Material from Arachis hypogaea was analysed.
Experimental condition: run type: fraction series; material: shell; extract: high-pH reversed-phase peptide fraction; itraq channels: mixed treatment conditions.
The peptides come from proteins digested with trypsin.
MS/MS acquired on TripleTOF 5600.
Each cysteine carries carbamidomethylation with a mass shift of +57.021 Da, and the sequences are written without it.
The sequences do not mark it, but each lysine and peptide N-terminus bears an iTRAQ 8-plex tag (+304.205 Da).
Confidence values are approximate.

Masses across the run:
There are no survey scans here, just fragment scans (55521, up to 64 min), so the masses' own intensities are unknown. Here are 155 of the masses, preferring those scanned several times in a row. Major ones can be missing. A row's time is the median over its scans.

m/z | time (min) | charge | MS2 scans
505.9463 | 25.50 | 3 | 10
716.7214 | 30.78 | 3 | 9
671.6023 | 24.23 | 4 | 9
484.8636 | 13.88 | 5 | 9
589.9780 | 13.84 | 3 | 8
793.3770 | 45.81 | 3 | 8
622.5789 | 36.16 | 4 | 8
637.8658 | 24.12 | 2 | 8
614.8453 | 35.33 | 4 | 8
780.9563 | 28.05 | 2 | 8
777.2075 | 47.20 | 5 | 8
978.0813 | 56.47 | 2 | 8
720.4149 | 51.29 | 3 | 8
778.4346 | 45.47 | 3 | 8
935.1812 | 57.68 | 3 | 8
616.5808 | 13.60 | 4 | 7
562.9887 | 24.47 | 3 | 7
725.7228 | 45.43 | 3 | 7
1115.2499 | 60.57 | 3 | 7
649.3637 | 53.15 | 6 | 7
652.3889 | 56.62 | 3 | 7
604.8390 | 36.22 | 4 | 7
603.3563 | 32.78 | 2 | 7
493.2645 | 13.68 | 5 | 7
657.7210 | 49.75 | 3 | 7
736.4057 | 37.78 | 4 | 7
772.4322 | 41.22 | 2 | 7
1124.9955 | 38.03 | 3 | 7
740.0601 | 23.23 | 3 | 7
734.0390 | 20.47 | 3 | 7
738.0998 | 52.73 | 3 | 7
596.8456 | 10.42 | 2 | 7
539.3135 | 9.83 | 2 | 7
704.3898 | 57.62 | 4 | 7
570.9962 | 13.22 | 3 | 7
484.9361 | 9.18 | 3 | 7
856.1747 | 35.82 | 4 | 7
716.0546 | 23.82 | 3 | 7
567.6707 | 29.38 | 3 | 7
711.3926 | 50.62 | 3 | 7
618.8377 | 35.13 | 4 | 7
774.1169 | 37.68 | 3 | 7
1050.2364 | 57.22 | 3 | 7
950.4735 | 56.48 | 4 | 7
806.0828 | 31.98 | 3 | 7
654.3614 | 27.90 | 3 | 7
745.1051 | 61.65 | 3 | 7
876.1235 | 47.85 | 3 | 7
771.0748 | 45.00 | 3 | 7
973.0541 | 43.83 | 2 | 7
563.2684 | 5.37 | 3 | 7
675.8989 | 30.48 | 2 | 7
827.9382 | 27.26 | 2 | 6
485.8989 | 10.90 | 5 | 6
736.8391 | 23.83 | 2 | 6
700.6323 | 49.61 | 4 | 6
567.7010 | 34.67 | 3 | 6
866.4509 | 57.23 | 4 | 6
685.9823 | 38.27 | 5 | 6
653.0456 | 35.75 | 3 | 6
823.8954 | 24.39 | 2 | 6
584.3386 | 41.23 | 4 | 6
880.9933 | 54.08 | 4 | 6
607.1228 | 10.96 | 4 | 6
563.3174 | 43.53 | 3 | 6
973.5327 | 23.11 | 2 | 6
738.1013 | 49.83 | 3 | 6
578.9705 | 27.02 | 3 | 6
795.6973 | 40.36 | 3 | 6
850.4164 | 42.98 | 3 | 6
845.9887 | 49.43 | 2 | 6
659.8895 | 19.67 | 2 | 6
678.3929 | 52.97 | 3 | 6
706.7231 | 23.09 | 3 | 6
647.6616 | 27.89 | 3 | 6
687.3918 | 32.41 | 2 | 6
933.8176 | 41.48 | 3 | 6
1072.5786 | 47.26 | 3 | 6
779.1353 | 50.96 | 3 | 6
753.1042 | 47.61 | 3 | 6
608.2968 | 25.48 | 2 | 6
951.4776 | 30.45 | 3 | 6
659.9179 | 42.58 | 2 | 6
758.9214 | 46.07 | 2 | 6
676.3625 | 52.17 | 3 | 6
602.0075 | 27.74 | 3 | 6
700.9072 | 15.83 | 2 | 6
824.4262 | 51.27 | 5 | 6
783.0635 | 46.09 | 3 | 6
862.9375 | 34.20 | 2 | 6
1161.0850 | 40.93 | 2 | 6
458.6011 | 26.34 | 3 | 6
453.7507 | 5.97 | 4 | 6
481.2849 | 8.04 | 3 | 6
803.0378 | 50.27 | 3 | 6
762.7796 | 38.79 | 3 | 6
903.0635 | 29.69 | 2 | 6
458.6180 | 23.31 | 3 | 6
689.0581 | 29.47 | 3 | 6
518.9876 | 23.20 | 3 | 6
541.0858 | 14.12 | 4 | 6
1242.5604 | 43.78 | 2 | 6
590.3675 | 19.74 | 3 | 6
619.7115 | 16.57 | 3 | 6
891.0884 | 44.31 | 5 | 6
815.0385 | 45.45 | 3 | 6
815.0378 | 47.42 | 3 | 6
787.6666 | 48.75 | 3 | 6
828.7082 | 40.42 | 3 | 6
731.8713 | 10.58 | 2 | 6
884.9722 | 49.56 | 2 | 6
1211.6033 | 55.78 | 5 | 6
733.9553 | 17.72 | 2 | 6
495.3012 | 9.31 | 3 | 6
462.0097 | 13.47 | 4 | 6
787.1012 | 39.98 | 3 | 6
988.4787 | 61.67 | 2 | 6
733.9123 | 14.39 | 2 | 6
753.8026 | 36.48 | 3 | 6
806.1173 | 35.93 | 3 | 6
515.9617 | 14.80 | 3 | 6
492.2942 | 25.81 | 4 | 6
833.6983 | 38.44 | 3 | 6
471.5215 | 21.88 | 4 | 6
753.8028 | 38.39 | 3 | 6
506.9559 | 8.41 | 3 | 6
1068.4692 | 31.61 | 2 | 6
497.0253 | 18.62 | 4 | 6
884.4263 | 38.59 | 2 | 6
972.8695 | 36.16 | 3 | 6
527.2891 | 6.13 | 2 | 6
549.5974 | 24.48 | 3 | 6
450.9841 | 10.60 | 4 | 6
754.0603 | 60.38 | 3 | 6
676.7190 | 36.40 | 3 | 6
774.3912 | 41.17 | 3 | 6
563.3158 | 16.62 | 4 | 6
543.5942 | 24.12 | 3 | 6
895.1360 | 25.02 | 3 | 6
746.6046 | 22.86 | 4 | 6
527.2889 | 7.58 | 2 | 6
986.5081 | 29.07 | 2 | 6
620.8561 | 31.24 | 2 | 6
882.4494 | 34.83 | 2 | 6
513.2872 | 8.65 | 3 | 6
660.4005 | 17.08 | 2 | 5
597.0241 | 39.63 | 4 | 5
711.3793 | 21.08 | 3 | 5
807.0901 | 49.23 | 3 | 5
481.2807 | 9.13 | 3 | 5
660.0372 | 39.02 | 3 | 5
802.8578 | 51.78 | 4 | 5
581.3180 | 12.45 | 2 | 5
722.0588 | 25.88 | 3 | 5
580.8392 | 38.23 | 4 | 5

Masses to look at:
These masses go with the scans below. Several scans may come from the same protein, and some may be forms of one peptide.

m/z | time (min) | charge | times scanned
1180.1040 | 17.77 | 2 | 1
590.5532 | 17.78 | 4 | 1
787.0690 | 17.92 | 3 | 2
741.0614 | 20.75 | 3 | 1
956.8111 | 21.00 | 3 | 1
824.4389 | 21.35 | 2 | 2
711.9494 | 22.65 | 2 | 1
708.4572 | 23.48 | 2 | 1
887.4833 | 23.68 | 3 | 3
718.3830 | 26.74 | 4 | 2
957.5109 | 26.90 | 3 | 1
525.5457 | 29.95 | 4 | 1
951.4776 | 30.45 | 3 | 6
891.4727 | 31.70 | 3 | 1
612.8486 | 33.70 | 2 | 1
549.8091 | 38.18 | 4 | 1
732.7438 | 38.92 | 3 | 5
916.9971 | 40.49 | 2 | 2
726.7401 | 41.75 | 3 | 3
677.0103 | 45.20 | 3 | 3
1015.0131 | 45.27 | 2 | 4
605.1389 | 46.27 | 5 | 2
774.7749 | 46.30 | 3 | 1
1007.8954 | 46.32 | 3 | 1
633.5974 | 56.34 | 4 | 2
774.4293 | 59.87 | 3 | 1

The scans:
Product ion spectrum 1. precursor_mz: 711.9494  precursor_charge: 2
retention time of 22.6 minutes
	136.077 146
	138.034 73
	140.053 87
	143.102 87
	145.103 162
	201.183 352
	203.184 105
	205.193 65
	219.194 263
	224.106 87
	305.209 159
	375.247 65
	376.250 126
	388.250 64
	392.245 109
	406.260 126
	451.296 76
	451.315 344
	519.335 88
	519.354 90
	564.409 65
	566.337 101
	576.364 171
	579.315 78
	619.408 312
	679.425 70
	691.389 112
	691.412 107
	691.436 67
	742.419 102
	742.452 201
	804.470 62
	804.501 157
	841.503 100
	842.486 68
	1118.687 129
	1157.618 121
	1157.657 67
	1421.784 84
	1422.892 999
What it could be: {"SWLLPAK": "40%", "none of these": "60%"}
Fragment annotation: b1 = 392.245; y1 = 451.315; y3 = 619.408; b3 = 691.412; b4 = 804.501; precursor = 1422.892

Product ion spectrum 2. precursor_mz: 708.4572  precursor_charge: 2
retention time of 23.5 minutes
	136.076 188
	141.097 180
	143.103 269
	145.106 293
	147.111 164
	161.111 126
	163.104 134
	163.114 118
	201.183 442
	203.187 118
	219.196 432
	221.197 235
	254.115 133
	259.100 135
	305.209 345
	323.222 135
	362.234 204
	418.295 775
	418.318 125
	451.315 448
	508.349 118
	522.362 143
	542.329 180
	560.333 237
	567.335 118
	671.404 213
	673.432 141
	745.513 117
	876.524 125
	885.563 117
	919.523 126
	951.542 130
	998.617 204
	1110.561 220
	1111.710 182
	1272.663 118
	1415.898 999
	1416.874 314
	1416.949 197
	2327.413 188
What it could be: {"IITLYGK": "60%", "LITLYGK": "5%", "none of these": "35%"}
These differ only by I and L, which have the same mass.
Fragment annotation (first sequence): imm Y = 136.076; b1 = 418.295; y1 = 451.315; y2 = 508.349; y3 = 671.404; b4 = 745.513; y6 = 998.617; precursor = 1415.898

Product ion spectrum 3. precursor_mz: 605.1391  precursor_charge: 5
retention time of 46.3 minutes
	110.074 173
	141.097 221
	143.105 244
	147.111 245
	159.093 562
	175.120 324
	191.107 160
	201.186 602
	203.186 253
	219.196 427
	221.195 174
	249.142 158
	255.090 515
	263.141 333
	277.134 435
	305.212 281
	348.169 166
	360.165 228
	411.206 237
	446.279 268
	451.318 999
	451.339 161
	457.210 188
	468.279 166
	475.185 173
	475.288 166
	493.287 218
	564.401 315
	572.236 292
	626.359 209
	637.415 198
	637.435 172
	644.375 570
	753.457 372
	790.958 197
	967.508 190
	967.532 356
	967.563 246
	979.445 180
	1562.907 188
What it could be: {"DGTVELLRPPPTIIPPFDDPTTGLR": "60%", "none of these": "40%"}
Fragment annotation: y1 = 175.120; cleaved tag = 305.212; y4 = 446.279; y6-H2O = 626.359; y6 = 644.375; b12²⁺ = 790.958; b12-H2O = 1562.907

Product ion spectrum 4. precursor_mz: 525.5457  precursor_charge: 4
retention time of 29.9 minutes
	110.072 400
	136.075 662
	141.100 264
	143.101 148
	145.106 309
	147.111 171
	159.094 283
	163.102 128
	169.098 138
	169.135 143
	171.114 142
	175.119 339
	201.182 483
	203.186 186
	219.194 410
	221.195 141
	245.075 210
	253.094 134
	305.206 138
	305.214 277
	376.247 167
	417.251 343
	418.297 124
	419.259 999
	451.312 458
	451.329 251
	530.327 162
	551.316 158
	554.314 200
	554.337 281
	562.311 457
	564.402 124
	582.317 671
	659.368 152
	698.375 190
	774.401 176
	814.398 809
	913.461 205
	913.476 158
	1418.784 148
What it could be: {"NYVPTWAFDHIK": "90%"}
Fragment annotation: imm H = 110.072; imm Y = 136.075; imm W = 159.094; cleaved tag = 305.214; b1 = 419.259; y1 = 451.312; a2 = 554.314; y2 = 564.402; b2 = 582.317; y9 = 1418.784
Probable second peptide in the scan: AADHDVPVTLDEIIER, charge 4, m/z 525.04; its peaks: y1 = 175.119; y4 = 530.327; b3 = 562.311; y5 = 659.368; y6 = 774.401; b5 = 814.398; b6 = 913.461

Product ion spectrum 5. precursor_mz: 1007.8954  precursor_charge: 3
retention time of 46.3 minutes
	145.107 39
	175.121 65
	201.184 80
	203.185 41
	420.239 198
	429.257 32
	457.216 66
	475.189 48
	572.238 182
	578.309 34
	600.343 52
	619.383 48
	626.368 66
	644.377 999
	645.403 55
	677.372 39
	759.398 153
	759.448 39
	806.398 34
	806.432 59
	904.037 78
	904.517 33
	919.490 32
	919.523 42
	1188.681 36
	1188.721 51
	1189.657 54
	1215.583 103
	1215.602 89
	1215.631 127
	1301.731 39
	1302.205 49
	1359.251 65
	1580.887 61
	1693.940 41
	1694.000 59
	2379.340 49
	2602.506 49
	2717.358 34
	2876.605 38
What it could be: {"DGTVELLRPPPTIIPPFDDPTTGLR": "99%"}
Fragment annotation: y1 = 175.121; b1 = 420.239; int PPFDD = 572.238; b3 = 578.309; int PPPTII = 619.383; y6-H2O = 626.368; y6 = 644.377; b4 = 677.372; y7 = 759.398; b5 = 806.432; b14²⁺ = 904.037; b6 = 919.490; b8 = 1188.681; b19²⁺ = 1189.657; y11 = 1215.602; y24²⁺ = 1301.731; b12 = 1580.887; b13 = 1694.000

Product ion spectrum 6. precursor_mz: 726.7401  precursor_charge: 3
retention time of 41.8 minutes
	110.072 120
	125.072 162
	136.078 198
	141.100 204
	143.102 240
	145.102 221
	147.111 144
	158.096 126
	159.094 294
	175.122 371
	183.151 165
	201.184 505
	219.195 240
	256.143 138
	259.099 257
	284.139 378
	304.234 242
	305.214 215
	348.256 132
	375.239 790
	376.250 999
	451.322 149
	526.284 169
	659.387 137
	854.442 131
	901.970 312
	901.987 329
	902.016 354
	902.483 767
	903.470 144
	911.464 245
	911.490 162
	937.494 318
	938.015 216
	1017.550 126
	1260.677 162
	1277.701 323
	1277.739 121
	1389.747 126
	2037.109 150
What it could be: {"APWLEPLRGPN(-17.03)GLDLSR": "35%", "none of these": "65%"}
Fragment annotation: y1-NH3 = 158.096; imm W = 159.094; y1 = 175.122; int PW = 284.139; cleaved tag = 305.214; a1 = 348.256; y3 = 375.239; b1 = 376.250; b3 = 659.387; y8 = 854.442; y16²⁺ = 901.987; b14²⁺ = 902.483; y9 = 911.464; y12-NH3 = 1260.677; y12 = 1277.701

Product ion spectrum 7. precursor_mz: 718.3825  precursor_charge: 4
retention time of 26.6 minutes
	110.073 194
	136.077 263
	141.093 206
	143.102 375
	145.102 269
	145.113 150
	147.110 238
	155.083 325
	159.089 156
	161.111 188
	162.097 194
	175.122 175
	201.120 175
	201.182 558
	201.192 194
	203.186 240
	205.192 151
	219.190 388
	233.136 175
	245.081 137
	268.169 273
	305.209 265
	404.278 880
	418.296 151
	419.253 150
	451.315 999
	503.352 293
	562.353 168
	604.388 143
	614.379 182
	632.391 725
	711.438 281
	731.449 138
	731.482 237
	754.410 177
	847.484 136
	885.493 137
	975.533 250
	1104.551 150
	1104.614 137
What it could be: {"VVEVN(+0.98)EELNSSPGLVNSSPYK": "90%"}
Fragment annotation: imm Y = 136.077; int PG = 155.083; cleaved tag = 305.209; b1 = 404.278; y1 = 451.315; b2 = 503.352; a3 = 604.388; y2 = 614.379; b3 = 632.391; y3 = 711.438; b4 = 731.449; y5 = 885.493; b6 = 975.533; b7 = 1104.551

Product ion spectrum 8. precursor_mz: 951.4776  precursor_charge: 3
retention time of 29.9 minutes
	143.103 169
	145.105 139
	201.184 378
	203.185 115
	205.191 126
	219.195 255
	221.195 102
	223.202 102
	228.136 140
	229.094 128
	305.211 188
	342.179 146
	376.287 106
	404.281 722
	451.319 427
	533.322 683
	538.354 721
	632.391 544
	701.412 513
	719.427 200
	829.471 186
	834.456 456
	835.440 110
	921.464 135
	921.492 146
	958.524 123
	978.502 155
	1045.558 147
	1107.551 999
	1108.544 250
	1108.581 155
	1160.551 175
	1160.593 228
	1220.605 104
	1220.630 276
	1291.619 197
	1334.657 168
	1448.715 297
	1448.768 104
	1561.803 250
What it could be: {"VEVSDSGELNNLMDSEQYSK": "99%"}
Fragment annotation: int LN = 228.136; int NN = 229.094; cleaved tag = 305.211; int LNN = 342.179; a1 = 376.287; b1 = 404.281; y1 = 451.319; b2 = 533.322; y2 = 538.354; b3 = 632.391; y3 = 701.412; b4 = 719.427; y4 = 829.471; b5 = 834.456; b6 = 921.492; y5 = 958.524; b7 = 978.502; y6 = 1045.558; b8 = 1107.551; b8 isotope = 1108.544; y18²⁺ = 1160.551; y7 = 1160.593; b9 = 1220.630; y8 = 1291.619; b10 = 1334.657; b11 = 1448.715; b12 = 1561.803

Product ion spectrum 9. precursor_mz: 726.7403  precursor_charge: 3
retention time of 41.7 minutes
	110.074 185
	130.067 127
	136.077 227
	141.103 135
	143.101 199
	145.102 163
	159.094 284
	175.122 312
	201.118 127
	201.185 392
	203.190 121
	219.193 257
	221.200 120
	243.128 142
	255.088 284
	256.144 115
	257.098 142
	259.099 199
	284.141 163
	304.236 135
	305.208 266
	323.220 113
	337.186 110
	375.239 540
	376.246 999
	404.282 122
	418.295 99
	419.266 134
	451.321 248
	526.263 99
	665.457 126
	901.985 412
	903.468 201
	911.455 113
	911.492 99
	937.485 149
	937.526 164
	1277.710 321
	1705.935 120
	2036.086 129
What it could be: {"APWLEPLRGPN(-17.03)GLDLSR": "35%", "none of these": "65%"}
Fragment annotation: imm W = 159.094; y1 = 175.122; y3 = 375.239; b1 = 376.246; y16²⁺ = 901.985; y9 = 911.455; y12 = 1277.710; y15 = 1705.935

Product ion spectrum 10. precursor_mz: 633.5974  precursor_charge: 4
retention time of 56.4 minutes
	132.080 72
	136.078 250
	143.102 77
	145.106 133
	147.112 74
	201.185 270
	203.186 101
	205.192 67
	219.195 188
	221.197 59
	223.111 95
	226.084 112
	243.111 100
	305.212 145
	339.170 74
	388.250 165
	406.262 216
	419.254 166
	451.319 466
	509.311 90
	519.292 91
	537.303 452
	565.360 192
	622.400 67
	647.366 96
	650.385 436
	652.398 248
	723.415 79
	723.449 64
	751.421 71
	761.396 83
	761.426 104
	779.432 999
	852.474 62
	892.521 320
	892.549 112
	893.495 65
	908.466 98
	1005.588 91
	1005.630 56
What it could be: {"TMLELLNQLDGFEASNK": "99%"}
Fragment annotation: int NQ = 243.111; cleaved tag = 305.212; b1 = 406.262; y1 = 451.319; a2 = 509.311; b2-H2O = 519.292; b2 = 537.303; y2 = 565.360; a3 = 622.400; b3 = 650.385; y3 = 652.398; b4-H2O = 761.426; b4 = 779.432; y5 = 852.474; b5 = 892.521; b6 = 1005.588

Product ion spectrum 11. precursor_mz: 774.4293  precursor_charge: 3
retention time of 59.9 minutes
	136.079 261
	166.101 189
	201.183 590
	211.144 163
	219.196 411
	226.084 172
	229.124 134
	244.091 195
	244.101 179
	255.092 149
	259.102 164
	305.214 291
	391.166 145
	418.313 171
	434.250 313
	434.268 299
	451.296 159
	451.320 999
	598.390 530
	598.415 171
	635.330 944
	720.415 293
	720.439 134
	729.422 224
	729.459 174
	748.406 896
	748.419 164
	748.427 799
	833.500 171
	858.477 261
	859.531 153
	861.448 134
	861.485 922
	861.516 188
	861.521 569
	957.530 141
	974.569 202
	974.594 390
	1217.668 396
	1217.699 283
What it could be: {"ESNLLLNEFVEMFK": "99%"}
Fragment annotation: int NE-H2O = 226.084; int NE = 244.091; cleaved tag = 305.214; b1 = 434.250; y1 = 451.320; y2 = 598.390; b3 = 635.330; a4 = 720.415; y3 = 729.422; b4 = 748.419; a5 = 833.500; y4 = 858.477; b5 = 861.485; y5 = 957.530; b6 = 974.594; b8 = 1217.668

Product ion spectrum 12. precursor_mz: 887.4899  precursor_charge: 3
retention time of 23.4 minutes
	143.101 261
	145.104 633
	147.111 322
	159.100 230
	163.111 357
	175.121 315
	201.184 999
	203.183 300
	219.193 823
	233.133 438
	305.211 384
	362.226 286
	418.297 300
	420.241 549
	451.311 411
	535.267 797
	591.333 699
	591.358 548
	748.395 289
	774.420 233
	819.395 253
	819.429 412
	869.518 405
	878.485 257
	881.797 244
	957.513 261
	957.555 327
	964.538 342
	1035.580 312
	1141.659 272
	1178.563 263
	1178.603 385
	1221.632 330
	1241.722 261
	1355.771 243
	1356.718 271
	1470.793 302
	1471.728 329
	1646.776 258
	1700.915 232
What it could be: {"TGQPYILQTNVFTGGKGDR": "60%", "none of these": "40%"}
Fragment annotation: y1 = 175.121; cleaved tag = 305.211; b3 = 591.333; b6 = 964.538; y16²⁺ = 1035.580

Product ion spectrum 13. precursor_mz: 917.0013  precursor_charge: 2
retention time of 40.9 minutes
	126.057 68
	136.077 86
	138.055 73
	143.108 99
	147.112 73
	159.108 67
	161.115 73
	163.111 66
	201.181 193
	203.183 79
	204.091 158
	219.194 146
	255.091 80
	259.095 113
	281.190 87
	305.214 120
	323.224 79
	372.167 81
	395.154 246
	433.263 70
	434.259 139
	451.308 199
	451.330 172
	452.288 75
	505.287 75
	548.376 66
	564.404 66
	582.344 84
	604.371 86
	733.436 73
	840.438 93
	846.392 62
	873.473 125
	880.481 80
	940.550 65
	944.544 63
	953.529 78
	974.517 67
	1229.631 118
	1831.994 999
What it could be: {"EAVEFIEEMK": "90%"}
Fragment annotation: cleaved tag = 305.214; b1 = 434.259; b2 = 505.287; b3 = 604.371; y4 = 840.438; b5 = 880.481; y5 = 953.529; y7 = 1229.631

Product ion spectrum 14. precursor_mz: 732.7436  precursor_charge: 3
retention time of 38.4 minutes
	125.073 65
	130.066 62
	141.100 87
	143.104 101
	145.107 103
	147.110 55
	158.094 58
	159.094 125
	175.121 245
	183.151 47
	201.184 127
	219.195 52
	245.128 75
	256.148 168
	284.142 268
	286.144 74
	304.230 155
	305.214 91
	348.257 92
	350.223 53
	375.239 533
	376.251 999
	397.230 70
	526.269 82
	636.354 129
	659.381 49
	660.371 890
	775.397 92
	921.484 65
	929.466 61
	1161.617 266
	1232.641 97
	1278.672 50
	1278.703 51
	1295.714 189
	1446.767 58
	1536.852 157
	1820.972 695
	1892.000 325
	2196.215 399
What it could be: {"APWLEPLRGPN(+0.98)GLDLSR": "99%"}
Fragment annotation: y1-NH3 = 158.094; imm W = 159.094; y1 = 175.121; y2-NH3 = 245.128; int PW = 284.142; cleaved tag = 305.214; a1 = 348.257; y3 = 375.239; b1 = 376.251; int PWLE = 526.269; b3 = 659.381; y6 = 660.371; y7 = 775.397; y9 = 929.466; y12-NH3 = 1278.672; y12 = 1295.714; b11 = 1536.852; y16 = 1820.972; precursor = 2196.215

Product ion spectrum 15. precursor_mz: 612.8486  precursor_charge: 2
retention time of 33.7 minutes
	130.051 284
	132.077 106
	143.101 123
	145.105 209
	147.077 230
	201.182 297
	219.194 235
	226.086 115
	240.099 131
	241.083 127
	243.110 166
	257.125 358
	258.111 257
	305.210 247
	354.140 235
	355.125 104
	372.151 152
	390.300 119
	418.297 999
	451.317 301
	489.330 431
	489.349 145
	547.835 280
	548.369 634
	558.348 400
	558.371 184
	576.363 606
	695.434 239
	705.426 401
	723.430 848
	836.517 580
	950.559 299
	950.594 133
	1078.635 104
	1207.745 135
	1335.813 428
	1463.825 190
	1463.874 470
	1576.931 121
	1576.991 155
What it could be: {"IASFINQQ": "99%"}
Fragment annotation: y1-NH3 = 130.051; y1 = 147.077; int NQ = 243.110; y2-H2O = 257.125; y2-NH3 = 258.111; cleaved tag = 305.210; y3-NH3 = 372.151; a1 = 390.300; b1 = 418.297; b2 = 489.330; a3 = 548.369; b3-H2O = 558.348; b3 = 576.363; a4 = 695.434; b4-H2O = 705.426; b4 = 723.430; b5 = 836.517; b6 = 950.559; b7 = 1078.635

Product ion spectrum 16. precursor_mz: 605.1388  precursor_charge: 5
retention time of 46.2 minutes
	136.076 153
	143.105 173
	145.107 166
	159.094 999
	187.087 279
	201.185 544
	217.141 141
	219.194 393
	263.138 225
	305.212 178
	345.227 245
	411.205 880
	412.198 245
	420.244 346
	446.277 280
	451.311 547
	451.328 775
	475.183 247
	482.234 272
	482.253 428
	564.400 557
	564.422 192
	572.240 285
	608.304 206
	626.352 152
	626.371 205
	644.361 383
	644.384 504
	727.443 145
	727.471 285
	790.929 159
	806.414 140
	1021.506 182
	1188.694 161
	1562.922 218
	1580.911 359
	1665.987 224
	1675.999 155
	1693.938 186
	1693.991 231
The same neutral mass as scan 5, in a different charge state and at about the same time. Shared peaks include scan 5's b1, b5, b8, b12, b13 and y6.
What it could be: {"DGTVELLRPPPTIIPPFDDPTTGLR": "90%"}
Fragment annotation: cleaved tag = 305.212; y3 = 345.227; b1 = 420.244; y4 = 446.277; int PFDD = 475.183; int PPFDD = 572.240; y11²⁺ = 608.304; y6-H2O = 626.371; y6 = 644.384; b5 = 806.414; y9 = 1021.506; b8 = 1188.694; b12-H2O = 1562.922; b12 = 1580.911; a13 = 1665.987; b13-H2O = 1675.999; b13 = 1693.991

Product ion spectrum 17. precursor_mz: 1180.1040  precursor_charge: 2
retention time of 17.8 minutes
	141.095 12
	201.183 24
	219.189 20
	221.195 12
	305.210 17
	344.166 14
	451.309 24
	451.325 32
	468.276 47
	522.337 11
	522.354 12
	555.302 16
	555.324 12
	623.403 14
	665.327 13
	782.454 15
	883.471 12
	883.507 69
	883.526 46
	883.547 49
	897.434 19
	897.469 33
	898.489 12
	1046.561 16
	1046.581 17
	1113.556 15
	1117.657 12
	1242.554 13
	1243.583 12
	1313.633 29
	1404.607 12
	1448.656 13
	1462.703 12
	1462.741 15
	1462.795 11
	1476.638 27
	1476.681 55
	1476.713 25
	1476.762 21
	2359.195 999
What it could be: {"YSGGLDSEEAYPYTAK": "99%"}
Fragment annotation: y1 = 451.325; b1 = 468.276; y2 = 522.354; b2 = 555.302; y3 = 623.403; y5 = 883.526; b6 = 897.469; y6 = 1046.581; b8 = 1113.556; b10 = 1313.633; y10 = 1462.741; b11 = 1476.681; precursor = 2359.195

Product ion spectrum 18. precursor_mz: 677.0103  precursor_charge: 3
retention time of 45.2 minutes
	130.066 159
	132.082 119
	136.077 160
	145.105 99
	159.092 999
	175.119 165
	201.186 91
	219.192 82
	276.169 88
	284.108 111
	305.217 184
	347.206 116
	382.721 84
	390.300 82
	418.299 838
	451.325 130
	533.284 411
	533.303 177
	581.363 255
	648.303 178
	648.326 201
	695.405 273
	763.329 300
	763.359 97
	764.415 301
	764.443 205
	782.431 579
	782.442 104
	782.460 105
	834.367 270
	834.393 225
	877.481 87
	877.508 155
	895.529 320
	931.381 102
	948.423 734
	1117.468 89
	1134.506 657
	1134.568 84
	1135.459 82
What it could be: {"IYNSLWNADDWATR": "99%"}
Fragment annotation: imm Y = 136.077; imm W = 159.092; y1 = 175.119; y2 = 276.169; y3 = 347.206; a1 = 390.300; b1 = 418.299; y4 = 533.284; b2 = 581.363; y5 = 648.303; b3 = 695.405; y6 = 763.329; b4-H2O = 764.415; b4 = 782.431; y7 = 834.367; b5-H2O = 877.508; b5 = 895.529; y8-NH3 = 931.381; y8 = 948.423; y9-NH3 = 1117.468; y9 = 1134.506

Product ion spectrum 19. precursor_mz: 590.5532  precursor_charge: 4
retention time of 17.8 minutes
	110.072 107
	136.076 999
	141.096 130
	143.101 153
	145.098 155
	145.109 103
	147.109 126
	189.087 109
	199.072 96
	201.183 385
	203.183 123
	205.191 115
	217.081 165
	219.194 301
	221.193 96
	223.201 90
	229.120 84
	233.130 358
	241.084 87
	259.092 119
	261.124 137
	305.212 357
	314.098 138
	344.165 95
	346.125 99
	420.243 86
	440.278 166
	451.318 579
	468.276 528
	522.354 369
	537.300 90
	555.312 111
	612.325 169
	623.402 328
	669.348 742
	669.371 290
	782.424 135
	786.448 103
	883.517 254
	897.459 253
The same neutral mass as scan 17, in a different charge state and at about the same time. The peaks in common include scan 17's b1, b2, b6, y1, y2, y3 and y5.
What it could be: {"YSGGLDSEEAYPYTAK": "99%"}
Fragment annotation: imm Y = 136.076; int SE-CO = 189.087; int SE-H2O = 199.072; int SE = 217.081; int LD = 229.120; int EE = 259.092; int YP = 261.124; cleaved tag = 305.212; int SEE = 346.125; a1 = 440.278; y1 = 451.318; b1 = 468.276; y2 = 522.354; b2-H2O = 537.300; b2 = 555.312; b3 = 612.325; y3 = 623.402; b4 = 669.348; y5 = 883.517; b6 = 897.459

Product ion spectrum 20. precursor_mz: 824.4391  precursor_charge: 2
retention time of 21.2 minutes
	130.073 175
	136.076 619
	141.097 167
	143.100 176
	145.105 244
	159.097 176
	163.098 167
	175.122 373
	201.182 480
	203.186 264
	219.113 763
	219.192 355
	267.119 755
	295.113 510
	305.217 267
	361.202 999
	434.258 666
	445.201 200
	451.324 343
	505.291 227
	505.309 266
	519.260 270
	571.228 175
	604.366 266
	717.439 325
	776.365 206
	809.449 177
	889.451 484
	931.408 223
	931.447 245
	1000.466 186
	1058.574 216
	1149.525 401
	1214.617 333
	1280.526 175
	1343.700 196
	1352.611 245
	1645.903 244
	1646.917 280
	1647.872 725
What it could be: {"EAVLPETQDWR": "99%"}
Fragment annotation: y1 = 175.122; cleaved tag = 305.217; y2 = 361.202; b1 = 434.258; b2 = 505.291; b3 = 604.366; b4 = 717.439; y7 = 931.447; y10 = 1214.617; precursor = 1647.872

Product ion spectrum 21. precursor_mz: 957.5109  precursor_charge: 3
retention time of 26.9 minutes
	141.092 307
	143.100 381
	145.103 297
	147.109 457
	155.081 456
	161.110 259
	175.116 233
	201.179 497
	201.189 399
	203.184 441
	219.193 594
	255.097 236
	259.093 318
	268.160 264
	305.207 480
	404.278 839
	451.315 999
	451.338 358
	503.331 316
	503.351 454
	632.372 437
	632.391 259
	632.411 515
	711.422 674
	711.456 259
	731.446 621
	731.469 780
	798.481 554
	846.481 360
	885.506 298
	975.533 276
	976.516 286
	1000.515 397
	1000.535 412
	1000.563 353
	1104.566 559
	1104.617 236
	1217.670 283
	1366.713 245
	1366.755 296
Same neutral mass as scan 7, at another charge and at about the same time. The peaks in common include that scan's b1, b2, b3, b6, b7, y1, y3 and y5.
What it could be: {"VVEVN(+0.98)EELNSSPGLVNSSPYK": "99%"}
Fragment annotation: b1 = 404.278; y1 = 451.315; b2 = 503.351; b3 = 632.391; y3 = 711.422; b4 = 731.469; y4 = 798.481; b5 = 846.481; y5 = 885.506; b6 = 975.533; b7 = 1104.566; b8 = 1217.670

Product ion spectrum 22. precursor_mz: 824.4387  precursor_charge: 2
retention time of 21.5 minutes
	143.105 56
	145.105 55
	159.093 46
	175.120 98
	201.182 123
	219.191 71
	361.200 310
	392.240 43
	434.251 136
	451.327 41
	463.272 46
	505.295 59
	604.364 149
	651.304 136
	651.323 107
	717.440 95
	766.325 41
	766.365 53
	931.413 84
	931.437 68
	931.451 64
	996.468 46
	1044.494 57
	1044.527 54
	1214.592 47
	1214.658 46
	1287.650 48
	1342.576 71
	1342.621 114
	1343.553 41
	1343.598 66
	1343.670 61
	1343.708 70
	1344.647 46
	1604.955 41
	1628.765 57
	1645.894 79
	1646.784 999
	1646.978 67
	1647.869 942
The same precursor as scan 20 and at about the same time. The peaks in common include scan 20's b1, b2, b3, b4, y1, y2 and y7.
What it could be: {"EAVLPETQDWR": "99%"}
Fragment annotation: imm W = 159.093; y1 = 175.120; y2 = 361.200; b1 = 434.251; b2 = 505.295; b3 = 604.364; b4 = 717.440; y7 = 931.437; y8 = 1044.527; b9 = 1287.650; precursor = 1647.869

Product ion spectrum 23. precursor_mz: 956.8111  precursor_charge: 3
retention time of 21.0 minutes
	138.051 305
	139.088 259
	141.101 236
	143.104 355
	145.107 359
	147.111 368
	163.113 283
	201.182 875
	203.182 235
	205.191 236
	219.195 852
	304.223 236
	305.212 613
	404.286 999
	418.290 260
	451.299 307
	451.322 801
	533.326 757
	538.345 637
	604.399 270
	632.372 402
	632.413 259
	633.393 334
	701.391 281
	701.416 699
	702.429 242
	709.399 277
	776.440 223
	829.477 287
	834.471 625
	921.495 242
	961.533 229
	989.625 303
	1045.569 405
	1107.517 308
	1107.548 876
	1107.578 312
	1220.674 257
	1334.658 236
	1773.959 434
Compared with scan 8, this peptide measures about 16.00 Da heavier. Shared peaks include scan 8's b2, b6, b8, b10, y1, y2, y3 and y4.
What it could be: {"VEVSDSGELNNLM(+15.99)DSEQYSK": "90%"}
Fragment annotation: cleaved tag = 305.212; b1 = 404.286; y1 = 451.322; b2 = 533.326; y2 = 538.345; a3 = 604.399; y3 = 701.416; y4 = 829.477; b6 = 921.495; b8 = 1107.548; b10 = 1334.658

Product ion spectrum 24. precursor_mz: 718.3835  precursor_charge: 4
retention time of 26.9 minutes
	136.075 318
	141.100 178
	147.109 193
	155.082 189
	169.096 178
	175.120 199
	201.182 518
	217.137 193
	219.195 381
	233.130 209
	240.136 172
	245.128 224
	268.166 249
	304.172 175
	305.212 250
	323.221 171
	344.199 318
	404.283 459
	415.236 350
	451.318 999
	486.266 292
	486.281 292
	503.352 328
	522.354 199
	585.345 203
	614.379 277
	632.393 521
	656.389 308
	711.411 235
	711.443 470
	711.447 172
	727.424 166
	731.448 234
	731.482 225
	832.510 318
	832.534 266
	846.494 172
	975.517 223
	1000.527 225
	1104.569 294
The same precursor as scan 7 and at about the same time. Shared peaks include that scan's b2, b3, b4, b6, b7, y1, y2 and y3.
What it could be: {"VVEVN(+0.98)EELNSSPGLVNSSPYK": "95%"}
Fragment annotation: imm Y = 136.075; int PGL = 268.166; cleaved tag = 305.212; b1 = 404.283; y1 = 451.318; b2 = 503.352; y2 = 614.379; b3 = 632.393; y3 = 711.443; b4 = 731.448; b5 = 846.494; b6 = 975.517; b7 = 1104.569

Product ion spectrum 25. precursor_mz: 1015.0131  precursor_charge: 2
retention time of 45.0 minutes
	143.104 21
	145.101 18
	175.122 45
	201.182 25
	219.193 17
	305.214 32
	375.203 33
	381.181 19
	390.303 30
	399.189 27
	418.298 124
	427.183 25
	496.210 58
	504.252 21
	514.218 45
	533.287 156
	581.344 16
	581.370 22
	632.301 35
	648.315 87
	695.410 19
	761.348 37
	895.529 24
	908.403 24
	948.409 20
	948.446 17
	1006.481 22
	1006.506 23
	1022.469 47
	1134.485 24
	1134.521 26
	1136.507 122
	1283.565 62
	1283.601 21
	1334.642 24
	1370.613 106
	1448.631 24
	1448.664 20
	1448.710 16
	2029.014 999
Same neutral mass as scan 18, in a different charge state and at about the same time. The peaks in common include that scan's b2, b3, b5, y1, y4, y5, y8 and y9.
What it could be: {"IYNSLWNADDWATR": "99%"}
Fragment annotation: y1 = 175.122; cleaved tag = 305.214; a1 = 390.303; b1 = 418.298; y4 = 533.287; b2 = 581.370; y5 = 648.315; b3 = 695.410; b5 = 895.529; y8 = 948.409; precursor-NH3²⁺ = 1006.506; y9 = 1134.485; y11 = 1334.642; y12 = 1448.664; precursor = 2029.014

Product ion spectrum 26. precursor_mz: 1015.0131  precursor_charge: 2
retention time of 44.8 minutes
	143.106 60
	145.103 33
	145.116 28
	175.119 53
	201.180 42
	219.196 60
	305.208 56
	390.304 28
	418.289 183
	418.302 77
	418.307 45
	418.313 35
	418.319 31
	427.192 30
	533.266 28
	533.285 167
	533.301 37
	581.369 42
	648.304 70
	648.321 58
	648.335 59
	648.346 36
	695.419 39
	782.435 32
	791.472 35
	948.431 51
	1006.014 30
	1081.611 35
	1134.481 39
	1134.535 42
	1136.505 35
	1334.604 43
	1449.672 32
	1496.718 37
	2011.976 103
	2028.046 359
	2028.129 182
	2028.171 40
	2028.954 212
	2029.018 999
The same precursor as scan 25 and at about the same time. Recurring here: that scan's b1, b2, y1, y4, y5 and y9.
What it could be: {"IYNSLWNADDWATR": "99%"}
Fragment annotation: y1 = 175.119; a1 = 390.304; b1 = 418.302; y4 = 533.285; b2 = 581.369; y5 = 648.304; b4 = 782.435; y8 = 948.431; precursor-H2O²⁺ = 1006.014; b6 = 1081.611; y9 = 1134.481; y11 = 1334.604; b10 = 1496.718; precursor = 2029.018

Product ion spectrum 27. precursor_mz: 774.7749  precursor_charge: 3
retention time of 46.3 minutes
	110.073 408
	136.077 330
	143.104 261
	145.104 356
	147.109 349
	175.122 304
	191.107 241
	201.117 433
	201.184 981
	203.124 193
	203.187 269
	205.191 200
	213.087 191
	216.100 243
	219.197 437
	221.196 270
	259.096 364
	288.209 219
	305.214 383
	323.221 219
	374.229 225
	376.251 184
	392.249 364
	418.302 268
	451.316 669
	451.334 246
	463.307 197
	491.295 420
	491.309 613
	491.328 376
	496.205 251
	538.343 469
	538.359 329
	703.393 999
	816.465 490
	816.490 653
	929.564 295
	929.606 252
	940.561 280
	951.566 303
What it could be: {"SVPDIISQNINDALSK": "90%"}
Fragment annotation: cleaved tag = 305.214; b1 = 392.249; y1 = 451.316; b2 = 491.309; y2 = 538.343; b4 = 703.393; b5 = 816.465; b6 = 929.564

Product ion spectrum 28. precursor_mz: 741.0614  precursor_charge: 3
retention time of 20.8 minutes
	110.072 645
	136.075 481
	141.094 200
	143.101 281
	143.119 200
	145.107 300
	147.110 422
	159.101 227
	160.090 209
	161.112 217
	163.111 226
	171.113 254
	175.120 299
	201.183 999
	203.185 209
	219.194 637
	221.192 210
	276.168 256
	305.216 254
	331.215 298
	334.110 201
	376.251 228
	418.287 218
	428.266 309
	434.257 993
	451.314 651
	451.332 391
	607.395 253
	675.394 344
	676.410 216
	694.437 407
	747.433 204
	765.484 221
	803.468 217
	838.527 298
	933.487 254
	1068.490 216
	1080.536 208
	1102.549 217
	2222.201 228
What it could be: no reliable match

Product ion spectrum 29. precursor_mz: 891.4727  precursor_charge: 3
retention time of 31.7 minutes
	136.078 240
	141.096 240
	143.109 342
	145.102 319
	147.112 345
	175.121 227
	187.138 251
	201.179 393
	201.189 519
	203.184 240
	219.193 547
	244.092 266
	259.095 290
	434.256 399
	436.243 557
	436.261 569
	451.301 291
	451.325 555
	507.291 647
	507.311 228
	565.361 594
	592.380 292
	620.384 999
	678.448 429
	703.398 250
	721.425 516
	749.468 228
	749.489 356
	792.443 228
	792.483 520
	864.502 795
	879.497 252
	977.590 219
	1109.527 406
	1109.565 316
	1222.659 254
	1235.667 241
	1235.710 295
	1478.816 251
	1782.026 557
What it could be: {"MAITASN(+0.98)DLNEETIDALNK": "80%", "MAITASNDLN(+0.98)EETIDALNK": "10%", "MAITASNDLNEETIDALNK at M+1": "5%"}
Fragment annotation (first sequence): int NE = 244.092; int EE = 259.095; b1 = 436.261; y1 = 451.325; b2 = 507.291; y2 = 565.361; a3 = 592.380; b3 = 620.384; y3 = 678.448; b4-H2O = 703.398; b4 = 721.425; y4 = 749.489; y5 = 864.502; b6 = 879.497; y6 = 977.590; b8 = 1109.527

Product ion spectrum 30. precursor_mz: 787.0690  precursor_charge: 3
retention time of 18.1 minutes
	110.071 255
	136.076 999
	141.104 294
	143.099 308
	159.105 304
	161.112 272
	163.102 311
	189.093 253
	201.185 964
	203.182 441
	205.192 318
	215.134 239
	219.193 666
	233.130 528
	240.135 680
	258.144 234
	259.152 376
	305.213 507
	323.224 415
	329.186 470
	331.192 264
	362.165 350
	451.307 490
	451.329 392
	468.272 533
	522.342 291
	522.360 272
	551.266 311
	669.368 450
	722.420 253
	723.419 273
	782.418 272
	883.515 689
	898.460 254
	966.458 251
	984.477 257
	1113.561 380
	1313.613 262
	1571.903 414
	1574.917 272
Same neutral mass as scan 19, in a different charge state and at about the same time. The peaks in common include that scan's b1, y1, y2 and y5.
What it could be: {"YSGGLDSEEAYPYTAK": "90%"}
Fragment annotation: imm Y = 136.076; cleaved tag = 305.213; y1 = 451.307; b1 = 468.272; y2 = 522.360; b5 = 782.418; y5 = 883.515; b7 = 984.477; b10 = 1313.613

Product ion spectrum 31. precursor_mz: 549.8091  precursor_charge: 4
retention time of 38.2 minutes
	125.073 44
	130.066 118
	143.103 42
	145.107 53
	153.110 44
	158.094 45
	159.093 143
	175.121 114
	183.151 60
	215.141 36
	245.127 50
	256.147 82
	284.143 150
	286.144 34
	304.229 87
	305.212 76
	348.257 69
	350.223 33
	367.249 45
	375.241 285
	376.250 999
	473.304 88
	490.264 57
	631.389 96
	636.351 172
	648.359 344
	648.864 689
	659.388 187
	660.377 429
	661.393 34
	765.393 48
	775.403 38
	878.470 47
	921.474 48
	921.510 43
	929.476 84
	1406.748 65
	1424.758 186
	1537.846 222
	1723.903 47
The same neutral mass as scan 14, at another charge and at about the same time. Shared peaks include that scan's b1, b3, y1, y3, y6, y7 and y9.
What it could be: {"APWLEPLRGPN(+0.98)GLDLSR": "99%"}
Fragment annotation: y1-NH3 = 158.094; imm W = 159.093; y1 = 175.121; y2-NH3 = 245.127; int PW-CO = 256.147; int PW = 284.143; int N(+0.98)GL = 286.144; cleaved tag = 305.212; a1 = 348.257; int PLR = 367.249; y3 = 375.241; b1 = 376.250; b2 = 473.304; y4 = 490.264; a3 = 631.389; int PLRGPN(+0.98) = 636.351; y12²⁺ = 648.359; b3 = 659.388; y6 = 660.377; y7 = 775.403; y9 = 929.476; y13-H2O = 1406.748; y13 = 1424.758; y14 = 1537.846; y15 = 1723.903

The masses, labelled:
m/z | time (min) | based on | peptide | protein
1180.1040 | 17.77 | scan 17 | YSGGLDSEEAYPYTAK | Thiol protease aleurain-like (A0A445DW87)
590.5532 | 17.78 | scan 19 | YSGGLDSEEAYPYTAK | Thiol protease aleurain-like (A0A445DW87)
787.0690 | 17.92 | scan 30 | YSGGLDSEEAYPYTAK | Thiol protease aleurain-like (A0A445DW87)
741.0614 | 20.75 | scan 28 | no label | -
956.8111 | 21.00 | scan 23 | VEVSDSGELNNLM(+15.99)DSEQYSK | Glycine cleavage system H protein (A0A445DHE6)
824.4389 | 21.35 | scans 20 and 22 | EAVLPETQDWR | Thiol protease aleurain-like (A0A445DW87)
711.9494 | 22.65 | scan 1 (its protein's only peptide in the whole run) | SWLLPAK (only a guess) | Peptidase A1 domain-containing protein (A0A444Z098), if the peptide is right (rests on one peptide)
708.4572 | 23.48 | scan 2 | IITLYGK (uncertain) | Pentatricopeptide repeat-containing protein (A0A445DRL0), if the peptide is right
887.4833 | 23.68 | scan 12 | TGQPYILQTNVFTGGKGDR (uncertain) | Xyloglucan endotransglucosylase/hydrolase (A0A444YRT1), if the peptide is right
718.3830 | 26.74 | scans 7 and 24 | VVEVN(+0.98)EELNSSPGLVNSSPYK | Glycine cleavage system H protein (A0A445DHE6)
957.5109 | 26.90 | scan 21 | VVEVN(+0.98)EELNSSPGLVNSSPYK | Glycine cleavage system H protein (A0A445DHE6)
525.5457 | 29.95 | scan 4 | NYVPTWAFDHIK | Xyloglucan endotransglucosylase/hydrolase (A0A444YRT1)
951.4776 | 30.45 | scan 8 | VEVSDSGELNNLMDSEQYSK | Glycine cleavage system H protein (A0A445DHE6)
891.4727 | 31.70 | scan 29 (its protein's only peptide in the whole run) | MAITASN(+0.98)DLNEETIDALNK (modification uncertain) | Nicotinate phosphoribosyltransferase (A0A445ETV9) (rests on one peptide)
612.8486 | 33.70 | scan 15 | IASFINQQ | Alpha/beta hydrolase fold-3 domain-containing protein (A0A444ZNF3)
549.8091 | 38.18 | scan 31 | APWLEPLRGPN(+0.98)GLDLSR | Photosystem II D2 protein (A0A6B9V8M8)
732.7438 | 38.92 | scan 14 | APWLEPLRGPN(+0.98)GLDLSR | Photosystem II D2 protein (A0A6B9V8M8)
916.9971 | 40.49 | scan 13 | EAVEFIEEMK | Pentatricopeptide repeat-containing protein (A0A445DRL0)
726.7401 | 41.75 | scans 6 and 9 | APWLEPLRGPN(-17.03)GLDLSR (only a guess) | Photosystem II D2 protein (A0A6B9V8M8), if the peptide is right
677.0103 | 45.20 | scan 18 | IYNSLWNADDWATR | Xyloglucan endotransglucosylase/hydrolase (A0A444YRT1)
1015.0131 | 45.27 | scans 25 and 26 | IYNSLWNADDWATR | Xyloglucan endotransglucosylase/hydrolase (A0A444YRT1)
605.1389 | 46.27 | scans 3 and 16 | DGTVELLRPPPTIIPPFDDPTTGLR | Alpha/beta hydrolase fold-3 domain-containing protein (A0A444ZNF3)
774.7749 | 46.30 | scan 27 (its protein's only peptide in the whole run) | SVPDIISQNINDALSK | Putative stilbene synthase 2 (P20077) (rests on one peptide)
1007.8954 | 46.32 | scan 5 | DGTVELLRPPPTIIPPFDDPTTGLR | Alpha/beta hydrolase fold-3 domain-containing protein (A0A444ZNF3)
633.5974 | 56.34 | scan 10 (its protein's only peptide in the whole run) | TMLELLNQLDGFEASNK | AAA+ ATPase domain-containing protein (A0A445DL53) (rests on one peptide)
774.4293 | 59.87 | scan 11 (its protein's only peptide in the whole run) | ESNLLLNEFVEMFK | Sirohydrochlorin ferrochelatase (A0A444YZ38) (rests on one peptide)

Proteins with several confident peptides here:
- Scans 4, 18, 25 and 26: 2 peptides of Xyloglucan endotransglucosylase/hydrolase (Ahy_B06g084386, A0A444YRT1). These scans cover residues 39-50 and 194-207 of its 297 residues. Scan 12 may belong here too.
- Scans 5, 15 and 16: 2 peptides of Alpha/beta hydrolase fold-3 domain-containing protein (Ahy_B04g072611, A0A444ZNF3). These scans cover residues 22-46 and 297-304 of its 304 residues. Scan 3 may belong here too.
- Scans 7, 8, 21, 23 and 24: 2 peptides of Glycine cleavage system H protein (Ahy_A04g020187, A0A445DHE6). These scans cover residues 100-120 and 127-146 of its 155 residues.
- Scans 17, 19, 20, 22 and 30: 2 peptides of Thiol protease aleurain-like (Ahy_A03g013804, A0A445DW87). These scans cover residues 143-153 and 224-239 of its 363 residues.